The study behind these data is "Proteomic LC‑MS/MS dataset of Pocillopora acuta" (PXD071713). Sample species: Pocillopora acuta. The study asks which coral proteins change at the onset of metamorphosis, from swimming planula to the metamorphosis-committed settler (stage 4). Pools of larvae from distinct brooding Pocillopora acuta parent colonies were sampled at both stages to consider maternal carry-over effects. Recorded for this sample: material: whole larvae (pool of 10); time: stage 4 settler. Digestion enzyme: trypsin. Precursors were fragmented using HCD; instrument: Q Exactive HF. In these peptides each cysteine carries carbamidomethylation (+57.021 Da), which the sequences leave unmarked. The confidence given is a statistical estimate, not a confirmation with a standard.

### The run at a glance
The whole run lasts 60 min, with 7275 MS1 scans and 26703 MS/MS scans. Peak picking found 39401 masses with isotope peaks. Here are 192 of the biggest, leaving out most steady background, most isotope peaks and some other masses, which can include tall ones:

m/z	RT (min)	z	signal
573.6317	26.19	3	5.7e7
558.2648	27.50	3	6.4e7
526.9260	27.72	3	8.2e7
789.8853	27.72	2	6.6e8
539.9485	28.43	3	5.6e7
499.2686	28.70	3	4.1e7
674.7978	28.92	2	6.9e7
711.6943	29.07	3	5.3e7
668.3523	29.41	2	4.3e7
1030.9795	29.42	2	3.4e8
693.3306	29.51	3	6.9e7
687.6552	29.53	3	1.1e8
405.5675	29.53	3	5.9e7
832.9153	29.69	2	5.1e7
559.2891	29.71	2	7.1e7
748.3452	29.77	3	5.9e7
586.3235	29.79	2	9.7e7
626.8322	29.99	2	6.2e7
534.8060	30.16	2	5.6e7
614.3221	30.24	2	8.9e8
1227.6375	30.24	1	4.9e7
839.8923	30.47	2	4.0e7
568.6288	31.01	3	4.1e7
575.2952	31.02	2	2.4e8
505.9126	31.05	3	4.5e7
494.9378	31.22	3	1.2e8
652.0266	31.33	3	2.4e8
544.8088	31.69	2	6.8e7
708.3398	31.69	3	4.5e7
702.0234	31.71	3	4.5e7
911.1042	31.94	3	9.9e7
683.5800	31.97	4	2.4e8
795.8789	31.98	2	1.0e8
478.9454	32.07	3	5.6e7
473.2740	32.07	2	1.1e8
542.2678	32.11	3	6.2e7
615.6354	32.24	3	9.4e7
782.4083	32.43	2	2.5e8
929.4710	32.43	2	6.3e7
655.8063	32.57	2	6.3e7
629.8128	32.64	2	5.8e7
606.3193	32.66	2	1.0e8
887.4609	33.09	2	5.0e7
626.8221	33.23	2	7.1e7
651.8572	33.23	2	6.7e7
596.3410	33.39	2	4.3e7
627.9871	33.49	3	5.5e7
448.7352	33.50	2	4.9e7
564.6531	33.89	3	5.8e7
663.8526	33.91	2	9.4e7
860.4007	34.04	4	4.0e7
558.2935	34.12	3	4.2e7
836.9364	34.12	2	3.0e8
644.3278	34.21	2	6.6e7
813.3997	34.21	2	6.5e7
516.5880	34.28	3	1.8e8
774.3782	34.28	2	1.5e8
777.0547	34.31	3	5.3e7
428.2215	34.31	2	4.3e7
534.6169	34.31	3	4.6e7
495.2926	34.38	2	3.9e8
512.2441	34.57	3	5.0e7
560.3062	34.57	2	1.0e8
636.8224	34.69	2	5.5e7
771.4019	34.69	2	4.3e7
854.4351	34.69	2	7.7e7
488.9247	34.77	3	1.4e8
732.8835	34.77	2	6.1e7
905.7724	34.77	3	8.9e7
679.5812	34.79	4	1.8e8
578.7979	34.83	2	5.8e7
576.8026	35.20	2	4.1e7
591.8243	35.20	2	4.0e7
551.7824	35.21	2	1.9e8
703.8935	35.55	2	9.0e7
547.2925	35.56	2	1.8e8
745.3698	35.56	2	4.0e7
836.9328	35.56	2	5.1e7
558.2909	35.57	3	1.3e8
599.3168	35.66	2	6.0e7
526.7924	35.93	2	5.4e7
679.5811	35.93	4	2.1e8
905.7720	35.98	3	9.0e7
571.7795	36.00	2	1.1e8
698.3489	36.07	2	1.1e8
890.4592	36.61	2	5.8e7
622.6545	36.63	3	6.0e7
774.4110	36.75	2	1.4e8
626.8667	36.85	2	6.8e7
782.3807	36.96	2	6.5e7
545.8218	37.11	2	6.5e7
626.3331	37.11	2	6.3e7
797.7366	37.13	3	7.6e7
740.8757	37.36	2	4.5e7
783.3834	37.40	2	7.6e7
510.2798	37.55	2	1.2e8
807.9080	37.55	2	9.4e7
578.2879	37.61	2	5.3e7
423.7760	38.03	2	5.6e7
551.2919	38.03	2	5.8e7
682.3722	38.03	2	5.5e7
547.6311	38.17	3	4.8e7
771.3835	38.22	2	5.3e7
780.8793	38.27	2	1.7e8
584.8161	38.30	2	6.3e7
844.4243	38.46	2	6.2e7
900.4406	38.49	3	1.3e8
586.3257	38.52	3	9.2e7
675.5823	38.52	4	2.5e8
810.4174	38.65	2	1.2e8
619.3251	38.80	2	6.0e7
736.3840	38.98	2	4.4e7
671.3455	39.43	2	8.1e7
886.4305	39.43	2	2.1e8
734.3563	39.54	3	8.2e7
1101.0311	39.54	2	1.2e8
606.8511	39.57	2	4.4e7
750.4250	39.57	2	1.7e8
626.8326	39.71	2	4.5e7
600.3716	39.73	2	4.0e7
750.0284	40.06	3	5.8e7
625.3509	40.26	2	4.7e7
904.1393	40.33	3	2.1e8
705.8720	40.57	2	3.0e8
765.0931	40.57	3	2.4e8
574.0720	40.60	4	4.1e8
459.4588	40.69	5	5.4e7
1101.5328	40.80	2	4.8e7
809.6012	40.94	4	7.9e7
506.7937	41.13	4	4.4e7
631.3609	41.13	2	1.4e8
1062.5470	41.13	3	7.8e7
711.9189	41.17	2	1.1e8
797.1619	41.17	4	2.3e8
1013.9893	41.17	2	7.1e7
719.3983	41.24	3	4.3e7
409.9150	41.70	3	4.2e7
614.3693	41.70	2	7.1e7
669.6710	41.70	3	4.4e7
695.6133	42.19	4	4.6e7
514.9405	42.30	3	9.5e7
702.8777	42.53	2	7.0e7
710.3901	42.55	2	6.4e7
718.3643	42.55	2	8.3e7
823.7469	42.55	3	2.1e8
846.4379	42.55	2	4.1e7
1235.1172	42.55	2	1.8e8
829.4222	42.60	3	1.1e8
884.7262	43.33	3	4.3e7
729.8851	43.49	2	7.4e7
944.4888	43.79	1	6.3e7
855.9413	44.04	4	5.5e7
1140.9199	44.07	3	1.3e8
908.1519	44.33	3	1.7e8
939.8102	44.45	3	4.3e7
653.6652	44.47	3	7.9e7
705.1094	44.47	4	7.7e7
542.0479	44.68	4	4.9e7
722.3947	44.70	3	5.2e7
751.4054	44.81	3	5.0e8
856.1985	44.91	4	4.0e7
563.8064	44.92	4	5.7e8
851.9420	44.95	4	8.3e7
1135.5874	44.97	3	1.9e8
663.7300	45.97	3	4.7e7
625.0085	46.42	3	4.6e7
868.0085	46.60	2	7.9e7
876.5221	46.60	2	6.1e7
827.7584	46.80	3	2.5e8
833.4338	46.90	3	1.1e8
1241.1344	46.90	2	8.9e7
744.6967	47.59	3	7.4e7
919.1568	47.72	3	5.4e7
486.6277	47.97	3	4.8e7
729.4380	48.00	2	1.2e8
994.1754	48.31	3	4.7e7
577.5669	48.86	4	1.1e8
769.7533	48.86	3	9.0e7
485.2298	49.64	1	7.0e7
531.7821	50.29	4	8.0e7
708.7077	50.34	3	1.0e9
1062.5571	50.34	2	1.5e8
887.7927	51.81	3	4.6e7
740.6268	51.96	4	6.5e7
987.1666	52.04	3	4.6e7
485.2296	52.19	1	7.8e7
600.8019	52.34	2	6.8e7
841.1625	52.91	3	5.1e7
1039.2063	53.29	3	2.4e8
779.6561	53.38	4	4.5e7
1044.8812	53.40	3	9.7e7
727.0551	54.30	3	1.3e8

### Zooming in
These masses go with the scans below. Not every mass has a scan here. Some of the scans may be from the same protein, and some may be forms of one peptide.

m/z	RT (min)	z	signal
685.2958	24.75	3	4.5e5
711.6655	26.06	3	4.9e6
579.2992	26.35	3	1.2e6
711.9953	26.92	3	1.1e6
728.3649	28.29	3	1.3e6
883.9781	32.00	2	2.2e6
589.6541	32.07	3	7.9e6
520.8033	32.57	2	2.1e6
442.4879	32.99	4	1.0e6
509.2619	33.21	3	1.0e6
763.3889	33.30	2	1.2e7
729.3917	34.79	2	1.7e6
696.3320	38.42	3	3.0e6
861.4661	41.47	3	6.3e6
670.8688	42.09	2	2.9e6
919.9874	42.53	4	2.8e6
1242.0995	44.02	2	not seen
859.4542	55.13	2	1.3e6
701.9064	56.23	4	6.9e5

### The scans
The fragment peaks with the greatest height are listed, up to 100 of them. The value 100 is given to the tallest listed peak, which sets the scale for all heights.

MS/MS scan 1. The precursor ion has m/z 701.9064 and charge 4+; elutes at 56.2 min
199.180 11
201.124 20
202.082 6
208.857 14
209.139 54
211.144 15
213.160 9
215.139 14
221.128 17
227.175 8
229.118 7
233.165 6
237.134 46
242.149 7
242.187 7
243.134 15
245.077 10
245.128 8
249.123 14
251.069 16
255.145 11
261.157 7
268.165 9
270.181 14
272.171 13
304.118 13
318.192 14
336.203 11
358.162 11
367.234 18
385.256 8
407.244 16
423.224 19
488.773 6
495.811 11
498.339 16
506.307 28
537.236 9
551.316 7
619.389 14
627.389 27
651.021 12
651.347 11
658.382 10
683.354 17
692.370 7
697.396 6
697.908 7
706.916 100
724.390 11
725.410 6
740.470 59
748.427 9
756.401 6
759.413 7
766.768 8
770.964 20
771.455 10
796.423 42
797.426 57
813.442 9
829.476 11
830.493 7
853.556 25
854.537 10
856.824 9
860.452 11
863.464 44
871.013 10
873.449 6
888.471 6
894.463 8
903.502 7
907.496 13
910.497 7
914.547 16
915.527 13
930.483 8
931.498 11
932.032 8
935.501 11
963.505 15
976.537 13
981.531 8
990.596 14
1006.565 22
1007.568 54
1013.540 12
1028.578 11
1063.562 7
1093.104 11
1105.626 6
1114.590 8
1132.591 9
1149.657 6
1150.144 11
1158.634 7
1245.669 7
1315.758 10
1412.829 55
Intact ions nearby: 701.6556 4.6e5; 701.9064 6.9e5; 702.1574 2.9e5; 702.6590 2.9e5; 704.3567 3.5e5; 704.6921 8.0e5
ID: HVVAVLEDLSSLKPPLDHLLELLPR via the M+1 peak
Certainty: 99%
Protein: NADPH--hemoprotein reductase (pdam_00016919, A0A3M6UKN7, Pocillopora damicornis)
Explained peaks: 706.92 -> y12++, 740.47 -> y6+, 1412.83 -> y12+, 209.14 -> a2+, 237.13 -> b2+, 863.46 -> b8+, 506.31 -> b5+, 627.39 -> y5+, 853.56 -> y7+, 770.96 -> y13++, 201.12 -> internal LS, 423.22 -> b8-H2O++, 914.55 -> y16++, 407.24 -> b4+, 498.34 -> y4+, 243.13 -> internal LE, 211.14 -> internal PL, 215.14 -> internal LE-CO, 318.19 -> b3-H2O+, 990.60 -> y8+, 619.39 -> b6+, 270.18 -> internal VVA, 976.54 -> b9+, 272.17 -> y2+, 907.50 -> b17++, 651.02 -> b18+++, 1028.58 -> y18++, 1093.10 -> y19++, 255.15 -> y2-NH3+, 336.20 -> b3+, 199.18 -> internal LL-CO, 358.16 -> internal LED, 495.81 -> y8++, 1315.76 -> y11+, 871.01 -> y15++, 658.38 -> y11++, 245.08 -> internal ED, 213.16 -> internal VL, 1132.59 -> b11-H2O+, 748.43 -> b7+, 385.26 -> y3+, 227.18 -> internal LL, 766.77 -> y20+++, 242.19 -> internal LK, 1245.67 -> b12-H2O+, 697.91 -> y12-H2O++, 229.12 -> internal DL, 1063.56 -> b10+, 1105.63 -> y9+, 697.40 -> prec-NH3++++, 488.77 -> b9++, 1149.66 -> y20++

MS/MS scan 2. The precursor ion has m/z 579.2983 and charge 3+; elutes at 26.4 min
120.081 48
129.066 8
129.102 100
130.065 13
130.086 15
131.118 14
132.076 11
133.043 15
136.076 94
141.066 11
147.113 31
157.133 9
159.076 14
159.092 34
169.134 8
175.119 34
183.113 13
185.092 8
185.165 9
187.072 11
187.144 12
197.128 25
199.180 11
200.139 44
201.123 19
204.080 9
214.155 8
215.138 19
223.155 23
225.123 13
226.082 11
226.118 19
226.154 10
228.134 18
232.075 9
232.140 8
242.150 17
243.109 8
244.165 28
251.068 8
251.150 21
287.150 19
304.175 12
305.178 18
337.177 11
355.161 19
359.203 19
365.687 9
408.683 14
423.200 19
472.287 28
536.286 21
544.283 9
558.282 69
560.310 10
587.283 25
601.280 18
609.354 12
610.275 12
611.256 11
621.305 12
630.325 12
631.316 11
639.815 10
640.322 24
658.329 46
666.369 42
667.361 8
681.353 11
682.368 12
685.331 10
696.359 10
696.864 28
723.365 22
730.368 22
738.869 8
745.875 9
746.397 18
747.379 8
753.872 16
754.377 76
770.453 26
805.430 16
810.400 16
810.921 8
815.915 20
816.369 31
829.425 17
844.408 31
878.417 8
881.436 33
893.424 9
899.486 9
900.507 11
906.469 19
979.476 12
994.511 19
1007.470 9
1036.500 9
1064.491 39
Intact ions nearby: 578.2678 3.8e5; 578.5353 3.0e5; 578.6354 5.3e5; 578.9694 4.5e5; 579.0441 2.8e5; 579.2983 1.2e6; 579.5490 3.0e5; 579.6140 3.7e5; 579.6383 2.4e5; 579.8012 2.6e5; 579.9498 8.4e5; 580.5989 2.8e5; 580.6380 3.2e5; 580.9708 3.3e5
ID: QLQEELLAEDQKYK via the M+1 peak
Certainty: 85%
Runners-up: other (15%)
Protein: Mitochondrial import inner membrane translocase subunit (pdam_00017280, A0A3M6TF84, Pocillopora damicornis)
Explained peaks: 129.10 -> y1-H2O+, 136.08 -> Y immonium, 881.44 -> y7+, 147.11 -> y1+, 723.37 -> b6-H2O+, 536.29 -> y13+++, 994.51 -> y8+, 242.15 -> b2+, 810.40 -> y6+, 130.09 -> y1-NH3+, 225.12 -> b2-NH3+, 681.35 -> y5+, 214.16 -> a2+, 738.87 -> y12-NH3++, 747.38 -> y12++

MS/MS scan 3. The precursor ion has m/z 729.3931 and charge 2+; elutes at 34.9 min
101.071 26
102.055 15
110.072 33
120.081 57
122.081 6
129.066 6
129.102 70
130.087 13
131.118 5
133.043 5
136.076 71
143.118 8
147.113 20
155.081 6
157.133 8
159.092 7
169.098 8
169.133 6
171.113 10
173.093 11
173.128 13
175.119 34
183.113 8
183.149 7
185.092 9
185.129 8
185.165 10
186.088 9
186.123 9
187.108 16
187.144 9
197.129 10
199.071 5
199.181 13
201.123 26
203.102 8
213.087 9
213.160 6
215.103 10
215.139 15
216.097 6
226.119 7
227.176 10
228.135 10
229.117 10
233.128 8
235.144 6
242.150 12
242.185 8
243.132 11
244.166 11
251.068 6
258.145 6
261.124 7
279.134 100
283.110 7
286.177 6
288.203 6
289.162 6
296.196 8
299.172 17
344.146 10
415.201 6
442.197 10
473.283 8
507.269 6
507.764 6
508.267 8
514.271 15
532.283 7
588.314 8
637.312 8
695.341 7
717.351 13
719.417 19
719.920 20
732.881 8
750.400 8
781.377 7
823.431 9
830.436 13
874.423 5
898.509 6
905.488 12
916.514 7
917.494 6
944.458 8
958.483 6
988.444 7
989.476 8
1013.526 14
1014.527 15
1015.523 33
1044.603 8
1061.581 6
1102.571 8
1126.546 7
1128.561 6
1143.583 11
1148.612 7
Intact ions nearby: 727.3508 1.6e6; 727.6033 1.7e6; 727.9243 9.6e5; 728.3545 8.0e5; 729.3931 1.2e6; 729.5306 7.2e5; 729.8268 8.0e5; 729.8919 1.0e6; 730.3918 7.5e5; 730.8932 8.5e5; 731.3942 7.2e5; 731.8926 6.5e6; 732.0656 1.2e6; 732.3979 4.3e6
ID: LSLQGQLEDAINR via the M+1 peak
Certainty: 99%
Protein: Uncharacterized protein (pdam_00001022, A0A3M6T6I6, Pocillopora damicornis)
Explained peaks: 175.12 -> y1+, 1015.52 -> y9+, 101.07 -> Q immonium, 201.12 -> b2+, 102.06 -> E immonium, 717.35 -> y6+, 830.44 -> y7+, 173.13 -> a2+, 1143.58 -> y10+, 183.11 -> b2-H2O+, 473.28 -> y4+, 508.27 -> y9++, 588.31 -> y5+, 296.20 -> b3-H2O+, 1126.55 -> y10-NH3+, 289.16 -> y2+, 958.48 -> y8+

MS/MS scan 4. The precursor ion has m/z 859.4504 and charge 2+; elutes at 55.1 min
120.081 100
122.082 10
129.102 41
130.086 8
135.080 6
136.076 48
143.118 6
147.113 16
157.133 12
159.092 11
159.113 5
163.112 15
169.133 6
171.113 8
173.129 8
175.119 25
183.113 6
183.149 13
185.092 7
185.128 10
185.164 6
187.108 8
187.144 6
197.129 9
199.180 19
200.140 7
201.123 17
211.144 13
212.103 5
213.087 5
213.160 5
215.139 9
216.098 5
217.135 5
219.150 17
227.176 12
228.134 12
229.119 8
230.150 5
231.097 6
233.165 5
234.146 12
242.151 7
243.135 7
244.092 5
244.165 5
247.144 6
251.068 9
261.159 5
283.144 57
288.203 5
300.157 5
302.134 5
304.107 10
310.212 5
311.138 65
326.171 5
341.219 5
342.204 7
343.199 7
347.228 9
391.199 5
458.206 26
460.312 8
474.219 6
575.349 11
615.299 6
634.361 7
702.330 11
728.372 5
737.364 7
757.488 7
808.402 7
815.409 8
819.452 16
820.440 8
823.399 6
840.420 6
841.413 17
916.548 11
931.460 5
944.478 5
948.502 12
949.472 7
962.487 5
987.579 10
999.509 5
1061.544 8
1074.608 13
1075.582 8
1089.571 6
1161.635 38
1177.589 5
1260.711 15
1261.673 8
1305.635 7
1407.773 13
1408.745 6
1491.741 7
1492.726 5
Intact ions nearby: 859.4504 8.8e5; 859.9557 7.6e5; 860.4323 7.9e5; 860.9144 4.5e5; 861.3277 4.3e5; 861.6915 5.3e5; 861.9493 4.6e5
ID: FYFVSSADLLDILSK
Certainty: 90%
Protein: Dynein beta chain, ciliary (pdam_00009339, A0A3M6ULY8, Pocillopora damicornis)
Explained peaks: 120.08 -> F immonium, 311.14 -> b2+, 283.14 -> a2+, 136.08 -> Y immonium, 129.10 -> y1-H2O+, 1161.64 -> y11+, 458.21 -> b3+, 147.11 -> y1+, 1260.71 -> y12+, 1074.61 -> y10+, 1407.77 -> y13+, 234.15 -> y2+, 916.55 -> y8+, 575.35 -> y5+, 987.58 -> y9+, 347.23 -> y3+, 460.31 -> y4+, 130.09 -> y1-NH3+, 342.20 -> internal DLL, 300.16 -> internal ADL

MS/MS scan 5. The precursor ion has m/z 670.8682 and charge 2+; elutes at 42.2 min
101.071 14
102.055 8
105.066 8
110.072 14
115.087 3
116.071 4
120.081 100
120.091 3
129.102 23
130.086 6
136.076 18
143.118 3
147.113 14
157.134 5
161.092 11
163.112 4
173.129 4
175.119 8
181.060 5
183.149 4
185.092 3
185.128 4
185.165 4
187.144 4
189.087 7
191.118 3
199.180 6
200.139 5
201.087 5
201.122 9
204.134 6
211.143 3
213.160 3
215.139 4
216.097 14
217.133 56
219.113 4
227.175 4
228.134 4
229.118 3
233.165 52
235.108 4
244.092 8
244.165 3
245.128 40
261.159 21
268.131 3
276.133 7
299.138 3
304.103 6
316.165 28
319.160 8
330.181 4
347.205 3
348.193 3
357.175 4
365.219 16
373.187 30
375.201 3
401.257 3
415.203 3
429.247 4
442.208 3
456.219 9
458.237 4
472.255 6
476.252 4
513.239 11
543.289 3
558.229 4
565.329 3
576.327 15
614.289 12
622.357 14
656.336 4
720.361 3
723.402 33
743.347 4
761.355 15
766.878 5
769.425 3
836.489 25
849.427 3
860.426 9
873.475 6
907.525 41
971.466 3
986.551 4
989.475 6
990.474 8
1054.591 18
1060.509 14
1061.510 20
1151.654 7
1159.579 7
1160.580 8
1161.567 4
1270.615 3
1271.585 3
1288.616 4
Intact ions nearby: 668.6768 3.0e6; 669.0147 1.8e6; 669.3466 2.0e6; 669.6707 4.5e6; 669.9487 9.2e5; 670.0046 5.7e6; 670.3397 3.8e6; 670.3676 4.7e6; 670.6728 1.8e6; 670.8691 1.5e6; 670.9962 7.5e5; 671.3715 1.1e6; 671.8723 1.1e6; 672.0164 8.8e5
ID: TSPFALTGSIFAK via the M+1 peak
Certainty: 99%
Protein: Multifunctional fusion protein (pdam_00021786, A0A3M6UKW7, Pocillopora damicornis)
Explained peaks: 120.08 -> F immonium, 907.53 -> y9+, 723.40 -> y7+, 316.17 -> internal PFA, 836.49 -> y8+, 129.10 -> y1-H2O+, 1054.59 -> y10+, 365.22 -> y3+, 576.33 -> y11++, 622.36 -> y6+, 147.11 -> y1+, 161.09 -> a2+, 201.12 -> y2-NH3+, 1151.65 -> y11+, 189.09 -> b2+, 130.09 -> y1-NH3+, 200.14 -> y2-H2O+, 429.25 -> internal PFAL, 415.20 -> b4-H2O+, 268.13 -> b3-H2O+, 565.33 -> y5+, 348.19 -> y3-NH3+

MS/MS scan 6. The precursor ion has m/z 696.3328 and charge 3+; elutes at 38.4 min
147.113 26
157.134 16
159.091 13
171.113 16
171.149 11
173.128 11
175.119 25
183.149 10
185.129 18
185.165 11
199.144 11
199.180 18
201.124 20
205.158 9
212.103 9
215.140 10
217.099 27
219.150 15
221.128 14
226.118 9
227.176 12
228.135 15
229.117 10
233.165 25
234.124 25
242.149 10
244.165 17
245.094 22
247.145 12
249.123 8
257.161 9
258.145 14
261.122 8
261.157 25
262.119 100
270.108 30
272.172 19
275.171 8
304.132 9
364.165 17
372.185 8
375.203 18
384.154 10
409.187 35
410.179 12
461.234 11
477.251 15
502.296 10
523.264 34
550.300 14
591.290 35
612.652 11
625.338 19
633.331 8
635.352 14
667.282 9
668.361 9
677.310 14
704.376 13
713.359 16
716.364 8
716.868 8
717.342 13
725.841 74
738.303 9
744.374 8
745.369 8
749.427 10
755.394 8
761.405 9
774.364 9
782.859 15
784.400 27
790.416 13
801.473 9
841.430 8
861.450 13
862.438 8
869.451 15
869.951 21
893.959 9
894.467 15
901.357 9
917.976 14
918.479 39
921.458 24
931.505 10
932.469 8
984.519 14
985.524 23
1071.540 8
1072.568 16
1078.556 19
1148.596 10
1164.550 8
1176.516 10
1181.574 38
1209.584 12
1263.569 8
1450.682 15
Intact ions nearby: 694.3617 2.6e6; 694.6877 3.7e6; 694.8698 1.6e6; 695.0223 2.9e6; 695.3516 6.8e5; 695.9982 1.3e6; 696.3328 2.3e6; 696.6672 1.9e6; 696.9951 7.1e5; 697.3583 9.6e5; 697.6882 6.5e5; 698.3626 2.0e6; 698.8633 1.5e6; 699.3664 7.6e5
ID: FNFLNPGDPYHAYFQQK via the M+1 peak
Certainty: 99%
Protein: Splicing factor 3A subunit 1 (PMEA_00000373, A0AAU9VN31, Pocillopora meandrina)
Explained peaks: 262.12 -> b2+, 725.84 -> y12++, 1181.57 -> y9+, 409.19 -> b3+, 591.29 -> y9++, 270.11 -> internal PGD, 784.40 -> y6+, 147.11 -> y1+, 234.12 -> a2+, 921.46 -> y7+, 245.09 -> b2-NH3+, 375.20 -> internal NFL, 713.36 -> y5+, 1450.68 -> y12+, 782.86 -> y13++, 258.15 -> y2-NH3+, 677.31 -> y11++, 550.30 -> y4+, 461.23 -> y7++, 384.15 -> internal NPGD, 257.16 -> y2-H2O+, 667.28 -> internal PGDPYH, 275.17 -> y2+, 1164.55 -> y9-NH3+

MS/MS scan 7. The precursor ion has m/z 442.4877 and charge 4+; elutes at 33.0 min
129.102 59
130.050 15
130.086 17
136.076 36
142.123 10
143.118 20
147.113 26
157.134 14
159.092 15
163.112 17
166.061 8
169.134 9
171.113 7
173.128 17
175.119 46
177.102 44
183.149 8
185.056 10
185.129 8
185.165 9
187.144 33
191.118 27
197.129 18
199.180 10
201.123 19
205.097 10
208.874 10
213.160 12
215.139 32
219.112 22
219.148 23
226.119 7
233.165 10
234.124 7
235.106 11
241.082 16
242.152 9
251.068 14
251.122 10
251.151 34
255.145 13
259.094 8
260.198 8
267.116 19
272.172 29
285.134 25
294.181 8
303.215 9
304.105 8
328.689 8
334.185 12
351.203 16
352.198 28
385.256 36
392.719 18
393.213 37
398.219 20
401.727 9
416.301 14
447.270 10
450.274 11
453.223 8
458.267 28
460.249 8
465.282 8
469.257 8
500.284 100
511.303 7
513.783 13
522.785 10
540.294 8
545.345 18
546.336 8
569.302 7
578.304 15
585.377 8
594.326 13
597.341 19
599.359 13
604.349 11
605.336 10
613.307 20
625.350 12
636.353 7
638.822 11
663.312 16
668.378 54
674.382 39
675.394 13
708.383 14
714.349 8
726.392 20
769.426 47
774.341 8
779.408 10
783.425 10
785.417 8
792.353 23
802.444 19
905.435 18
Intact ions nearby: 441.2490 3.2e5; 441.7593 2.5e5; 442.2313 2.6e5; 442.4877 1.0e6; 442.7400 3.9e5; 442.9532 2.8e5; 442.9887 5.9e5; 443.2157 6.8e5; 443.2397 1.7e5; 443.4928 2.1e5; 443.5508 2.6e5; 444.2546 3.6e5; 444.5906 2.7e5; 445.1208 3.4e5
ID: IHTLEEELQEELKR
Certainty: 99%
Protein: Uncharacterized protein (pdam_00001022, A0A3M6T6I6, Pocillopora damicornis)
Explained peaks: 175.12 -> y1+, 674.38 -> y5+, 393.21 -> y6-NH3++, 251.15 -> b2+, 352.20 -> b3+, 458.27 -> y7++, 802.44 -> y6+, 545.35 -> y4+, 392.72 -> y6-H2O++, 578.30 -> y9-H2O++, 416.30 -> y3+, 708.38 -> y11++, 594.33 -> b5+, 513.78 -> y8-H2O++, 334.19 -> b3-H2O+, 447.27 -> b4-H2O+, 522.79 -> y8++, 401.73 -> y6++, 303.22 -> y2+, 328.69 -> y5-H2O++, 785.42 -> y6-NH3+, 465.28 -> b4+

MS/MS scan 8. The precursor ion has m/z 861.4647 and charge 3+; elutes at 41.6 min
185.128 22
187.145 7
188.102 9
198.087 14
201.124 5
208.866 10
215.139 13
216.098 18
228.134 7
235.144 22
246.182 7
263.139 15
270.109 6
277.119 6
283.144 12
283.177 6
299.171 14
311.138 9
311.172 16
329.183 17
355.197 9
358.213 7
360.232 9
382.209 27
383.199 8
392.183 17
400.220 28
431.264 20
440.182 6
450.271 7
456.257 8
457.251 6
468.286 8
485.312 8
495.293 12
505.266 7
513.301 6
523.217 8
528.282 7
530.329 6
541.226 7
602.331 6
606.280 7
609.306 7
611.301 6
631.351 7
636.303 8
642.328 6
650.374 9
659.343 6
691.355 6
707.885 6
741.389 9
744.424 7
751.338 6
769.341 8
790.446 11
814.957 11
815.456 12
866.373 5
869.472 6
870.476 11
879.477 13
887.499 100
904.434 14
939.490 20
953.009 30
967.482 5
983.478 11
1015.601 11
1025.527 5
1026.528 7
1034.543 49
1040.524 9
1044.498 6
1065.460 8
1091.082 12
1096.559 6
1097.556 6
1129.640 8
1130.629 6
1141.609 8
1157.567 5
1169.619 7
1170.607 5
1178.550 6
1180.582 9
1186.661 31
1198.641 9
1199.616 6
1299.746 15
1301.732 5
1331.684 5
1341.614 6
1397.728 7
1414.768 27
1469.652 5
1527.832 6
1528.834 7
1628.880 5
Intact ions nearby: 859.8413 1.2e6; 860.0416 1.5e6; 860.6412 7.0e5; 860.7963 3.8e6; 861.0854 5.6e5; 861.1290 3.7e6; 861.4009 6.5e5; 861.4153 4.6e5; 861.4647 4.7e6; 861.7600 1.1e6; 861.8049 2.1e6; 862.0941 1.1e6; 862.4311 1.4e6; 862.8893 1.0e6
ID: LSLQGQLEDAINRSAVNREEVLK
Certainty: 30%
Runners-up: other (70%)
Protein: Uncharacterized protein (pdam_00001022, A0A3M6T6I6, Pocillopora damicornis), if the peptide is right
Explained peaks: 887.50 -> y7+, 1414.77 -> y12+, 870.48 -> y7-NH3+, 1528.83 -> y13+ M+1, 1397.73 -> y12-NH3+, 1527.83 -> y13+, 707.89 -> y12++, 869.47 -> b8+, 967.48 -> b9-NH3+, 201.12 -> b2+

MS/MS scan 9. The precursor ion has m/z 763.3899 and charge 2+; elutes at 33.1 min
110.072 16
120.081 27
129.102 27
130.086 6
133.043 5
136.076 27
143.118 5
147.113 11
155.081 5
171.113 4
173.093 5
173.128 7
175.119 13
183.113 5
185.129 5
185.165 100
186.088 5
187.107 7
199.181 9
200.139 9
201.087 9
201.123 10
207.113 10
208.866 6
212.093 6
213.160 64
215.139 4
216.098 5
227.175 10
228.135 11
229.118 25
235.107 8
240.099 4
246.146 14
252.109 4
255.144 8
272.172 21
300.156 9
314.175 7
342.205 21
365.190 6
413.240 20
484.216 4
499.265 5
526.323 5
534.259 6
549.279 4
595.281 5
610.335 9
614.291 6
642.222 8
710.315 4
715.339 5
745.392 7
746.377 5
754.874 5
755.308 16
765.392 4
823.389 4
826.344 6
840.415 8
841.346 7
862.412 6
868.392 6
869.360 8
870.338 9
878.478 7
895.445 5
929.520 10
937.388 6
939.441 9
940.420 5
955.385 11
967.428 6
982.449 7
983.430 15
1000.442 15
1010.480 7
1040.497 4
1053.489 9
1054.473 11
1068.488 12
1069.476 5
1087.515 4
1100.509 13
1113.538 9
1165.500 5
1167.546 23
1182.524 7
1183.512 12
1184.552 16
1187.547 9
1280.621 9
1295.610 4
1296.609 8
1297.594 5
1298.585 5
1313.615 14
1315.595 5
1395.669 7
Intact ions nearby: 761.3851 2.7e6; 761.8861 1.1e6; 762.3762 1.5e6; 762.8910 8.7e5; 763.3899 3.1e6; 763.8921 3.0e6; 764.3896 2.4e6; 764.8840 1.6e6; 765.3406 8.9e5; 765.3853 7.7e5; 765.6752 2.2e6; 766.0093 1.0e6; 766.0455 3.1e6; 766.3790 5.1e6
ID: LVEALCTEHNINL
Certainty: 99%
Protein: 40S ribosomal protein S12 (pdam_00000256, A0A3M6UJ77, Pocillopora damicornis)
Explained peaks: 185.17 -> a2+, 213.16 -> b2+, 229.12 -> y2-NH3+, 1167.55 -> b10+, 342.21 -> b3+, 413.24 -> b4+, 110.07 -> H immonium, 1184.55 -> y10+, 1000.44 -> y8+, 983.43 -> y8-NH3+, 246.15 -> y2+, 1313.62 -> y11+, 228.14 -> y2-H2O+, 610.34 -> y5+, 1280.62 -> b11+, 201.09 -> internal EA, 1053.49 -> b9+, 1113.54 -> y9+, 300.16 -> internal VEA, 840.42 -> y7+, 1296.61 -> y11-NH3+, 982.45 -> y8-H2O+, 1395.67 -> y12-NH3+, 365.19 -> internal HNI, 133.04 -> C(cam) immonium, 185.13 -> internal AL, 754.87 -> prec-NH3++, 526.32 -> b5+, 173.09 -> internal EA-CO, 1295.61 -> y11-H2O+, 252.11 -> internal HN, 823.39 -> y7-NH3+

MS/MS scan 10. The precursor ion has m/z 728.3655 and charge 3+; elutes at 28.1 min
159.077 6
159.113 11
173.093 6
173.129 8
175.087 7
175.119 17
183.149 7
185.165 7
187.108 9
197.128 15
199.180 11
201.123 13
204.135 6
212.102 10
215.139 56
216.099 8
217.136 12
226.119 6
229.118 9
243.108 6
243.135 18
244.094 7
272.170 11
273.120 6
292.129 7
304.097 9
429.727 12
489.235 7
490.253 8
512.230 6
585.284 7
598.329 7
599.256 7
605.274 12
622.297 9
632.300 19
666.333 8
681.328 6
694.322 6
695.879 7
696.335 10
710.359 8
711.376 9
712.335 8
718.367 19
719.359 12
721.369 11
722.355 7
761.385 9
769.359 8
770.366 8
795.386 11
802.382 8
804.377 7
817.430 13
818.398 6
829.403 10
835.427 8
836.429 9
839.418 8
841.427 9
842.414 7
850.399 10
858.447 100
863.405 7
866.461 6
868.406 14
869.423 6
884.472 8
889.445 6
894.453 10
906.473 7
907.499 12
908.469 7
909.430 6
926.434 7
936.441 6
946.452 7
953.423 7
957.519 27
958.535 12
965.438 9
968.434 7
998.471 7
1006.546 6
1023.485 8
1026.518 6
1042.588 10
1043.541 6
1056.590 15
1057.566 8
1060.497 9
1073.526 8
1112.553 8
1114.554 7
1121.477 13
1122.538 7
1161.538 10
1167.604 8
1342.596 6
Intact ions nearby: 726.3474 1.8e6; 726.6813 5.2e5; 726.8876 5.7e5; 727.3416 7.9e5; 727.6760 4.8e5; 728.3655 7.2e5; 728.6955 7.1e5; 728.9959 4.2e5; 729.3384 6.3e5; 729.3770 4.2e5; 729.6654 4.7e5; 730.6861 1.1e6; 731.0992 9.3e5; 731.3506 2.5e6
ID: EIYTGNTGYQVVPYNHSLK
Certainty: 90%
Protein: Multifunctional fusion protein (pdam_00021786, A0A3M6UKW7, Pocillopora damicornis)
Explained peaks: 858.45 -> y7+, 215.14 -> a2+, 957.52 -> y8+, 243.14 -> b2+, 1056.59 -> y9+, 429.73 -> y7++, 841.43 -> y7-NH3+, 761.39 -> y6+, 1167.60 -> y10-NH3+, 722.36 -> prec-H2O+++, 489.24 -> b4-H2O+, 598.33 -> y5+, 953.42 -> b17-H2O++, 599.26 -> internal PYNHS, 273.12 -> internal TGN, 889.45 -> y16++

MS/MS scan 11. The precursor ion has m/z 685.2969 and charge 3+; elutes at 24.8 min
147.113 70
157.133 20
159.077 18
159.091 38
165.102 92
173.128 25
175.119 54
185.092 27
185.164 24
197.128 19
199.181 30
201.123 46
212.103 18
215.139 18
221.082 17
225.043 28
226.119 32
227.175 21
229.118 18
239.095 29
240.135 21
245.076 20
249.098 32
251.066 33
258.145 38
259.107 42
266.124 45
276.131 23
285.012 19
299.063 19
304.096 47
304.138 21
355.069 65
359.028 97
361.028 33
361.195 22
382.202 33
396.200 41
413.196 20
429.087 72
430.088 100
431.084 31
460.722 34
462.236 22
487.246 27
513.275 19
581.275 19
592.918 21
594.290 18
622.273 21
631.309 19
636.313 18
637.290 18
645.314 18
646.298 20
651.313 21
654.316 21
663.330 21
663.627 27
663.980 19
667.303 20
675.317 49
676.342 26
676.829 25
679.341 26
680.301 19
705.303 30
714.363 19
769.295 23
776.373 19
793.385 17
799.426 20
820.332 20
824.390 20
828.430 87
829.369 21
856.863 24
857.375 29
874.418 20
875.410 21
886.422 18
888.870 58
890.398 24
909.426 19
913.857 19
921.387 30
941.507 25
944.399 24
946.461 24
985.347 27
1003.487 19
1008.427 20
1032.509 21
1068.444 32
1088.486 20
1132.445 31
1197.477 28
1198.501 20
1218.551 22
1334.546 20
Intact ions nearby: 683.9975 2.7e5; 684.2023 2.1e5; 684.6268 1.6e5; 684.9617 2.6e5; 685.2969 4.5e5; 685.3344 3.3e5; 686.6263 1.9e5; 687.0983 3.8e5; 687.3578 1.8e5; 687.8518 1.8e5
ID: FQHQIHEFTDM[Oxidation]CWEK via the M+2 peak
Certainty: 99%
Protein: Mitochondrial import inner membrane translocase subunit (pdam_00017280, A0A3M6TF84, Pocillopora damicornis)
Explained peaks: 147.11 -> y1+, 888.87 -> b13++, 259.11 -> b2-NH3+, 396.20 -> b6++, 258.15 -> y2-H2O+, 159.09 -> W immonium, 460.72 -> b7++, 1068.44 -> y8-CH4SO+, 1132.45 -> y8+, 705.30 -> y5-CH4SO+, 944.40 -> b14-H2O++, 769.30 -> y5+, 276.13 -> b2+, 462.24 -> y3+, 592.92 -> y13+++, 622.27 -> y4+, 820.33 -> y12++, 1334.55 -> y10-CH4SO+, 413.20 -> b3+, 636.31 -> b5-H2O+

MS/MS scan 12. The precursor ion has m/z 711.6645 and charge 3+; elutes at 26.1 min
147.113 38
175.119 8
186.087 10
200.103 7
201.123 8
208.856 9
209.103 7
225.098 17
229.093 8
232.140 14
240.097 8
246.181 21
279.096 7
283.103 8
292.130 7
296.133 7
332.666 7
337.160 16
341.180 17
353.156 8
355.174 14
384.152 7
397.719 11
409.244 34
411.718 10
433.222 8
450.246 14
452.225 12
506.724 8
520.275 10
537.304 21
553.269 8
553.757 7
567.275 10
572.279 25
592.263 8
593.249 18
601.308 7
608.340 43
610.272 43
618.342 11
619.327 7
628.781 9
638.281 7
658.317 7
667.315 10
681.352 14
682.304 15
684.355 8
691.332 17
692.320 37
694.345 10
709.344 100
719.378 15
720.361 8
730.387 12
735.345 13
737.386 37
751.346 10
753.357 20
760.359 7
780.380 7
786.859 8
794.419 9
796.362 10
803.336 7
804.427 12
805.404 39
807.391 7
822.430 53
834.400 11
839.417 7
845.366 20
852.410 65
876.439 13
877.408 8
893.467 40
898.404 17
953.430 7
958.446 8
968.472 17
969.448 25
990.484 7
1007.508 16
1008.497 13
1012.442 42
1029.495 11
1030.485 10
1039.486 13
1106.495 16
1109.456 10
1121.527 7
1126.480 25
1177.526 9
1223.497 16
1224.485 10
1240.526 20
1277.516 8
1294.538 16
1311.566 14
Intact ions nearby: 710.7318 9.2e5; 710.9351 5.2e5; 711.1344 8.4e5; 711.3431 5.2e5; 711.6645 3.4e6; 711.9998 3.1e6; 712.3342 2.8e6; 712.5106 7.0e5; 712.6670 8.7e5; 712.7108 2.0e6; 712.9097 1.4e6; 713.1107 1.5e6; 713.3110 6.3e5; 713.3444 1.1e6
ID: QAHLCVLANNCDEAQYVK
Certainty: 99%
Protein: 40S ribosomal protein S12 (pdam_00000256, A0A3M6UJ77, Pocillopora damicornis)
Explained peaks: 709.34 -> b6+, 852.41 -> y7+, 822.43 -> b7+, 608.34 -> y5+, 610.27 -> b5+, 1012.44 -> y8+, 893.47 -> b8+, 805.40 -> b7-NH3+, 147.11 -> y1+, 737.39 -> y6+, 692.32 -> b6-NH3+, 409.24 -> y3+, 1126.48 -> y9+, 246.18 -> y2+, 537.30 -> y4+, 753.36 -> y13-H2O++, 1240.53 -> y10+, 593.25 -> b5-NH3+, 691.33 -> b6-H2O+, 1223.50 -> y10-NH3+, 337.16 -> b3+, 1007.51 -> b9+, 1294.54 -> y11-NH3+, 719.38 -> y6-H2O+, 355.17 -> b6++, 1311.57 -> y11+, 681.35 -> a6+, 450.25 -> b4+, 876.44 -> b8-NH3+, 834.40 -> y7-H2O+, 186.09 -> internal AN, 520.28 -> y4-NH3+, 1109.46 -> y9-NH3+, 411.72 -> b7++, 433.22 -> b4-NH3+, 592.26 -> b5-H2O+, 958.45 -> y16-H2O++, 229.09 -> internal NN, 720.36 -> y6-NH3+, 506.72 -> y8++, 200.10 -> b2+, 990.48 -> b9-NH3+, 209.10 -> internal AH, 292.13 -> internal QY

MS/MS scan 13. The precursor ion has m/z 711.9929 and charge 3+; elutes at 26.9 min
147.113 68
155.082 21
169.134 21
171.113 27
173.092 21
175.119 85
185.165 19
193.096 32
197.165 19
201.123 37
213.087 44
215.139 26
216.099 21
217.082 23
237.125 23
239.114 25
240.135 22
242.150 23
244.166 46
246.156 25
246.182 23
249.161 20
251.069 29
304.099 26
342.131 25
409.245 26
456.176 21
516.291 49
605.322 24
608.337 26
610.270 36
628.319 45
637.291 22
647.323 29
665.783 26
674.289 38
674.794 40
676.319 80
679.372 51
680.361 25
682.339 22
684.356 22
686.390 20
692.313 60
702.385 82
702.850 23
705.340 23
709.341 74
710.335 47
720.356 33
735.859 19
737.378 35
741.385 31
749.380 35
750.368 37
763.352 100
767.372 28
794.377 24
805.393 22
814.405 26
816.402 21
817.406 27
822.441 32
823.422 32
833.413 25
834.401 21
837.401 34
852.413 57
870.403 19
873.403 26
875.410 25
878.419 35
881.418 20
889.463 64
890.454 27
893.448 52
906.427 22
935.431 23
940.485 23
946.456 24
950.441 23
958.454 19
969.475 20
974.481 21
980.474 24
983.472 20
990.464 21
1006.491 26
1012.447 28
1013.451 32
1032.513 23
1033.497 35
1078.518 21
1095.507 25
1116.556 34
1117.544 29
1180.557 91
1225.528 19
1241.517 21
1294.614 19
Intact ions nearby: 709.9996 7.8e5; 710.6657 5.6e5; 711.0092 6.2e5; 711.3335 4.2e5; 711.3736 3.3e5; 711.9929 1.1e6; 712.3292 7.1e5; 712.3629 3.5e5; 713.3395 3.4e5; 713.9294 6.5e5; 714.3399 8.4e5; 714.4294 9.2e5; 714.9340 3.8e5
Against scan 12, this peptide measures about 0.99 Da heavier. Shared peaks include that scan's b7+, y1+, y2+, y3+, y5+, y6+, y7+ and y8+. Moved by the same mass: that scan's y10+ to 1241.52.
ID: QAHLCVLAN[Deamidated]NCDEAQYVK
Certainty: 55%
Runners-up: QAHLCVLANN[Deamidated]CDEAQYVK (40%)
The site of the modification is ambiguous.
Protein: 40S ribosomal protein S12 (pdam_00000256, A0A3M6UJ77, Pocillopora damicornis)
Explained peaks for the leading candidate: 709.34 -> b6+, 147.11 -> y1+, 692.31 -> b6-NH3+, 852.41 -> y7+, 610.27 -> b5+, 737.38 -> y6+, 720.36 -> y6-NH3+, 1013.45 -> y8+ M+1, 822.44 -> b7+, 1012.45 -> y8+, 608.34 -> y5+, 409.25 -> y3+, 246.18 -> y2+, 805.39 -> b7-NH3+, 1241.52 -> y10+, 834.40 -> y7-H2O+, 990.46 -> b9-H2O+

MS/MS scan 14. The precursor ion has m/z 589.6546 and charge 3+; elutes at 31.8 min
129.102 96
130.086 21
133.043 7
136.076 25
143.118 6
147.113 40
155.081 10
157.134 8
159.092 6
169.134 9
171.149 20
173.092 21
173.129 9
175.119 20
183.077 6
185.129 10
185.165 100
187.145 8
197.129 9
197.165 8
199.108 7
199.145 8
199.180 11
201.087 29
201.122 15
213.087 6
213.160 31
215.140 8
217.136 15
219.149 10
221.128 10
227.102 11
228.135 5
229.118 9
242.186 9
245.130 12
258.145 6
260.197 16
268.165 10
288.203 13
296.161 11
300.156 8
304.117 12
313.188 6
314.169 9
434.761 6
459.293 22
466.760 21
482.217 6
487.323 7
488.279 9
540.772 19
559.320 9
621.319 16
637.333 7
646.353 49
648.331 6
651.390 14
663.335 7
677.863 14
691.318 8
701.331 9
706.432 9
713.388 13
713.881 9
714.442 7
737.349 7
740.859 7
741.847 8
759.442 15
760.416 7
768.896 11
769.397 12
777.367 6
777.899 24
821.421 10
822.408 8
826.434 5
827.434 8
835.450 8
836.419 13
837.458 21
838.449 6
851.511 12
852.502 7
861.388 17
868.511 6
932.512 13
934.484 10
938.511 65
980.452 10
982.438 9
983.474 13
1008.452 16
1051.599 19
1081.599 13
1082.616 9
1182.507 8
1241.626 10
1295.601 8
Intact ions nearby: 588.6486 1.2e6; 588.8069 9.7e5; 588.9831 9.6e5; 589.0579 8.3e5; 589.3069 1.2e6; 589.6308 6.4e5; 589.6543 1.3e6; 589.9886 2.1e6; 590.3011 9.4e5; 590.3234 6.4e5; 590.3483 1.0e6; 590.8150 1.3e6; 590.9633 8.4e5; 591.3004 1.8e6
Against scan 9, this peptide measures about 241.18 Da heavier. The peaks in common include that scan's b2+. Moved by the same mass: scan 9's y2+ to 487.32 (y4+ here), y5+ to 851.51 (y7+ here), y7+ to 1081.60 (y9+ here), y8+ to 1241.63 (y10+ here).
ID: LVEALCTEHNINLLK
Certainty: 99%
Protein: 40S ribosomal protein S12 (pdam_00000256, A0A3M6UJ77, Pocillopora damicornis)
Explained peaks: 185.17 -> a2+, 129.10 -> y1-H2O+, 147.11 -> y1+, 213.16 -> b2+, 777.90 -> y13++, 130.09 -> y1-NH3+, 621.32 -> y10++, 260.20 -> y2+, 677.86 -> y11++, 1081.60 -> y9+, 851.51 -> y7+, 769.40 -> b7-H2O+, 768.90 -> y13-H2O++, 296.16 -> internal EAL-H2O, 1241.63 -> y10+, 242.19 -> y2-H2O+, 314.17 -> internal EAL, 187.15 -> y3++, 827.43 -> y14++, 300.16 -> internal VEA, 133.04 -> C(cam) immonium, 487.32 -> y4+

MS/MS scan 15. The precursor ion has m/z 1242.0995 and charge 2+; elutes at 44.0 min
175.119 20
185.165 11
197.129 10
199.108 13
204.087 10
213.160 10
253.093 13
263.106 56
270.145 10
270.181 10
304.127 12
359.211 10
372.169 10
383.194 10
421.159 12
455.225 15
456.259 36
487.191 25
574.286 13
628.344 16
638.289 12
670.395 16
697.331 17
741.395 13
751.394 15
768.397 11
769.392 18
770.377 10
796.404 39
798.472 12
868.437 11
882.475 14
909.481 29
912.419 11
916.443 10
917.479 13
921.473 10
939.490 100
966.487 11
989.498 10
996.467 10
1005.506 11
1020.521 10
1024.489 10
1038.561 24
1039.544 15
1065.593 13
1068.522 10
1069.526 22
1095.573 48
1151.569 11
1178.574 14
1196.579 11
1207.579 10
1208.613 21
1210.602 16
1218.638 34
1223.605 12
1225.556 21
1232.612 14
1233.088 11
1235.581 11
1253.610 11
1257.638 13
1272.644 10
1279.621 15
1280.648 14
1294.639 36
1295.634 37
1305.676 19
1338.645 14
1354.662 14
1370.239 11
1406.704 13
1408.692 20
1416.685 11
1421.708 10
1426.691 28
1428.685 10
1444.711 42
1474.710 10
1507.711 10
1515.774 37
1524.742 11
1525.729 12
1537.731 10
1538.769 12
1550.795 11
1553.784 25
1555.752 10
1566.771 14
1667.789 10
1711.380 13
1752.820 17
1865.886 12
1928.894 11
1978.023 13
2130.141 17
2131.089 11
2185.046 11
ID: MKVEELADDLLSEEEYNDLVK via the M+1 peak
Certainty: 65%
Runners-up: other (35%)
Protein: Glycine cleavage system H protein (pdam_00010320, A0A3M6UDF0, Pocillopora damicornis), if the peptide is right
Explained peaks: 1225.56 -> y10+, 1752.82 -> y15+, 751.39 -> y6+, 1566.77 -> y13+, 1232.61 -> prec-H2O++, 1338.65 -> y11+, 1257.64 -> b11+, 1865.89 -> y16+, 1233.09 -> prec-NH3++, 359.21 -> b3+, 916.44 -> b8+

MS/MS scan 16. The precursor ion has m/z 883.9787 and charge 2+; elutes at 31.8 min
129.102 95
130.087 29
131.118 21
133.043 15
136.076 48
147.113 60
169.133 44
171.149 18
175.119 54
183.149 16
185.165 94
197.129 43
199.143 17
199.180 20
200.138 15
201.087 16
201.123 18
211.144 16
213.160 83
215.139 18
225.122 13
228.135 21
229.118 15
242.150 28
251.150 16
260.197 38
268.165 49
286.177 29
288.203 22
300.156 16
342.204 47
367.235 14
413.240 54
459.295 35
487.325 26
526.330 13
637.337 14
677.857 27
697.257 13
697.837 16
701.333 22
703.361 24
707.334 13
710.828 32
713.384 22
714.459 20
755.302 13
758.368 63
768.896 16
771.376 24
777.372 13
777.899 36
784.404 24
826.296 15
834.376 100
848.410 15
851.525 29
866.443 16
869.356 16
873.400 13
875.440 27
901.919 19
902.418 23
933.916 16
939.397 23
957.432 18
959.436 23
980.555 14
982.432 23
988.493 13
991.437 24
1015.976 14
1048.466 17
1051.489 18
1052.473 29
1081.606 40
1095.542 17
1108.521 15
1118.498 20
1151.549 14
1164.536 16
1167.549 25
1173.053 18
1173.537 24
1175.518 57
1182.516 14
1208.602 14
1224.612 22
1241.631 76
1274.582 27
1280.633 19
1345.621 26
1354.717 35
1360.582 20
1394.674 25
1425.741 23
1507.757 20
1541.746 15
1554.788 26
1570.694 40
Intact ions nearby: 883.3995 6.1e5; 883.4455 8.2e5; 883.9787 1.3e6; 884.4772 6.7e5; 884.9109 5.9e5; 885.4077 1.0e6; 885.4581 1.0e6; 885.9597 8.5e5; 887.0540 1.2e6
The same neutral mass as scan 14, at another charge and at about the same time. Recurring here: scan 14's b2+, y1+, y2+, y4+, y9+, y10+, y11++ and y13++.
ID: LVEALCTEHNINLLK
Certainty: 99%
Protein: 40S ribosomal protein S12 (pdam_00000256, A0A3M6UJ77, Pocillopora damicornis)
Explained peaks: 129.10 -> y1-H2O+, 185.17 -> a2+, 213.16 -> b2+, 1241.63 -> y10+, 147.11 -> y1+, 413.24 -> b4+, 342.20 -> b3+, 1081.61 -> y9+, 260.20 -> y2+, 777.90 -> y13++, 1354.72 -> y11+, 130.09 -> y1-NH3+, 677.86 -> y11++, 487.33 -> y4+, 1554.79 -> y13+, 1394.67 -> b12+, 1167.55 -> b10+, 1425.74 -> y12+, 713.38 -> y12++, 1224.61 -> y10-NH3+, 1507.76 -> b13+, 714.46 -> y6+, 1280.63 -> b11+, 300.16 -> internal VEA, 697.84 -> b12++, 768.90 -> y13-H2O++, 133.04 -> C(cam) immonium, 980.56 -> y8+, 526.33 -> b5+

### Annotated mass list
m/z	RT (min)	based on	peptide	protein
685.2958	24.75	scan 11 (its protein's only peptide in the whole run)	FQHQIHEFTDM[Oxidation]CWEK via the M+2 peak	Mitochondrial import inner membrane translocase subunit (A0A3M6TF84) (rests on one peptide)
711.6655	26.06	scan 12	QAHLCVLANNCDEAQYVK	40S ribosomal protein S12 (A0A3M6UJ77)
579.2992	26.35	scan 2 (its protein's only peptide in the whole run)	QLQEELLAEDQKYK via the M+1 peak	Mitochondrial import inner membrane translocase subunit (A0A3M6TF84) (rests on one peptide)
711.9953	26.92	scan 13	QAHLCVLAN[Deamidated]NCDEAQYVK (site uncertain)	40S ribosomal protein S12 (A0A3M6UJ77)
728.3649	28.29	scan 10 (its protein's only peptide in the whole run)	EIYTGNTGYQVVPYNHSLK	Multifunctional fusion protein (A0A3M6UKW7) (rests on one peptide)
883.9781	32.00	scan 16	LVEALCTEHNINLLK	40S ribosomal protein S12 (A0A3M6UJ77)
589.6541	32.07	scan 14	LVEALCTEHNINLLK	40S ribosomal protein S12 (A0A3M6UJ77)
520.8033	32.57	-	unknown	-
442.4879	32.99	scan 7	IHTLEEELQEELKR	Uncharacterized protein (A0A3M6T6I6)
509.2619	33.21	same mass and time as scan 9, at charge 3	LVEALCTEHNINL	40S ribosomal protein S12 (A0A3M6UJ77)
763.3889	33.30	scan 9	LVEALCTEHNINL	40S ribosomal protein S12 (A0A3M6UJ77)
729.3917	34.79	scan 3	LSLQGQLEDAINR via the M+1 peak	Uncharacterized protein (A0A3M6T6I6)
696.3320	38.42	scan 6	FNFLNPGDPYHAYFQQK via the M+1 peak	Splicing factor 3A subunit 1 (A0AAU9VN31)
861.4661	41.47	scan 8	LSLQGQLEDAINRSAVNREEVLK (only a guess)	Uncharacterized protein (A0A3M6T6I6), if the peptide is right
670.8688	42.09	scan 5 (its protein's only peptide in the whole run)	TSPFALTGSIFAK via the M+1 peak	Multifunctional fusion protein (A0A3M6UKW7) (rests on one peptide)
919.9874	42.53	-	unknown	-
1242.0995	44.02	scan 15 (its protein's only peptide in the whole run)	MKVEELADDLLSEEEYNDLVK via the M+1 peak (uncertain)	Glycine cleavage system H protein (A0A3M6UDF0), if the peptide is right (rests on one peptide)
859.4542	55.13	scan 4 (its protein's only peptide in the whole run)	FYFVSSADLLDILSK	Dynein beta chain, ciliary (A0A3M6ULY8) (rests on one peptide)
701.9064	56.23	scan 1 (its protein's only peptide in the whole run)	HVVAVLEDLSSLKPPLDHLLELLPR via the M+1 peak	NADPH--hemoprotein reductase (A0A3M6UKN7) (rests on one peptide)

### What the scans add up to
- Scans 2 and 11: 2 peptides of Mitochondrial import inner membrane translocase subunit (pdam_00017280, A0A3M6TF84, Pocillopora damicornis). These scans cover residues 15-43 of its 102 residues.
- Scans 3 and 7: 2 peptides of Uncharacterized protein (pdam_00001022, A0A3M6T6I6, Pocillopora damicornis). These scans cover residues 2065-2077 and 2987-3000 of its 3917 residues. Scan 8 may belong here too.
- Scans 5 and 10: 2 peptides of Multifunctional fusion protein (pdam_00021786, A0A3M6UKW7, Pocillopora damicornis). These scans cover residues 65-83 and 473-485 of its 563 residues.
- Scans 9, 12, 13, 14 and 16: 3 peptides of 40S ribosomal protein S12 (pdam_00000256, A0A3M6UJ77, Pocillopora damicornis). These scans cover residues 52-84 of its 140 residues.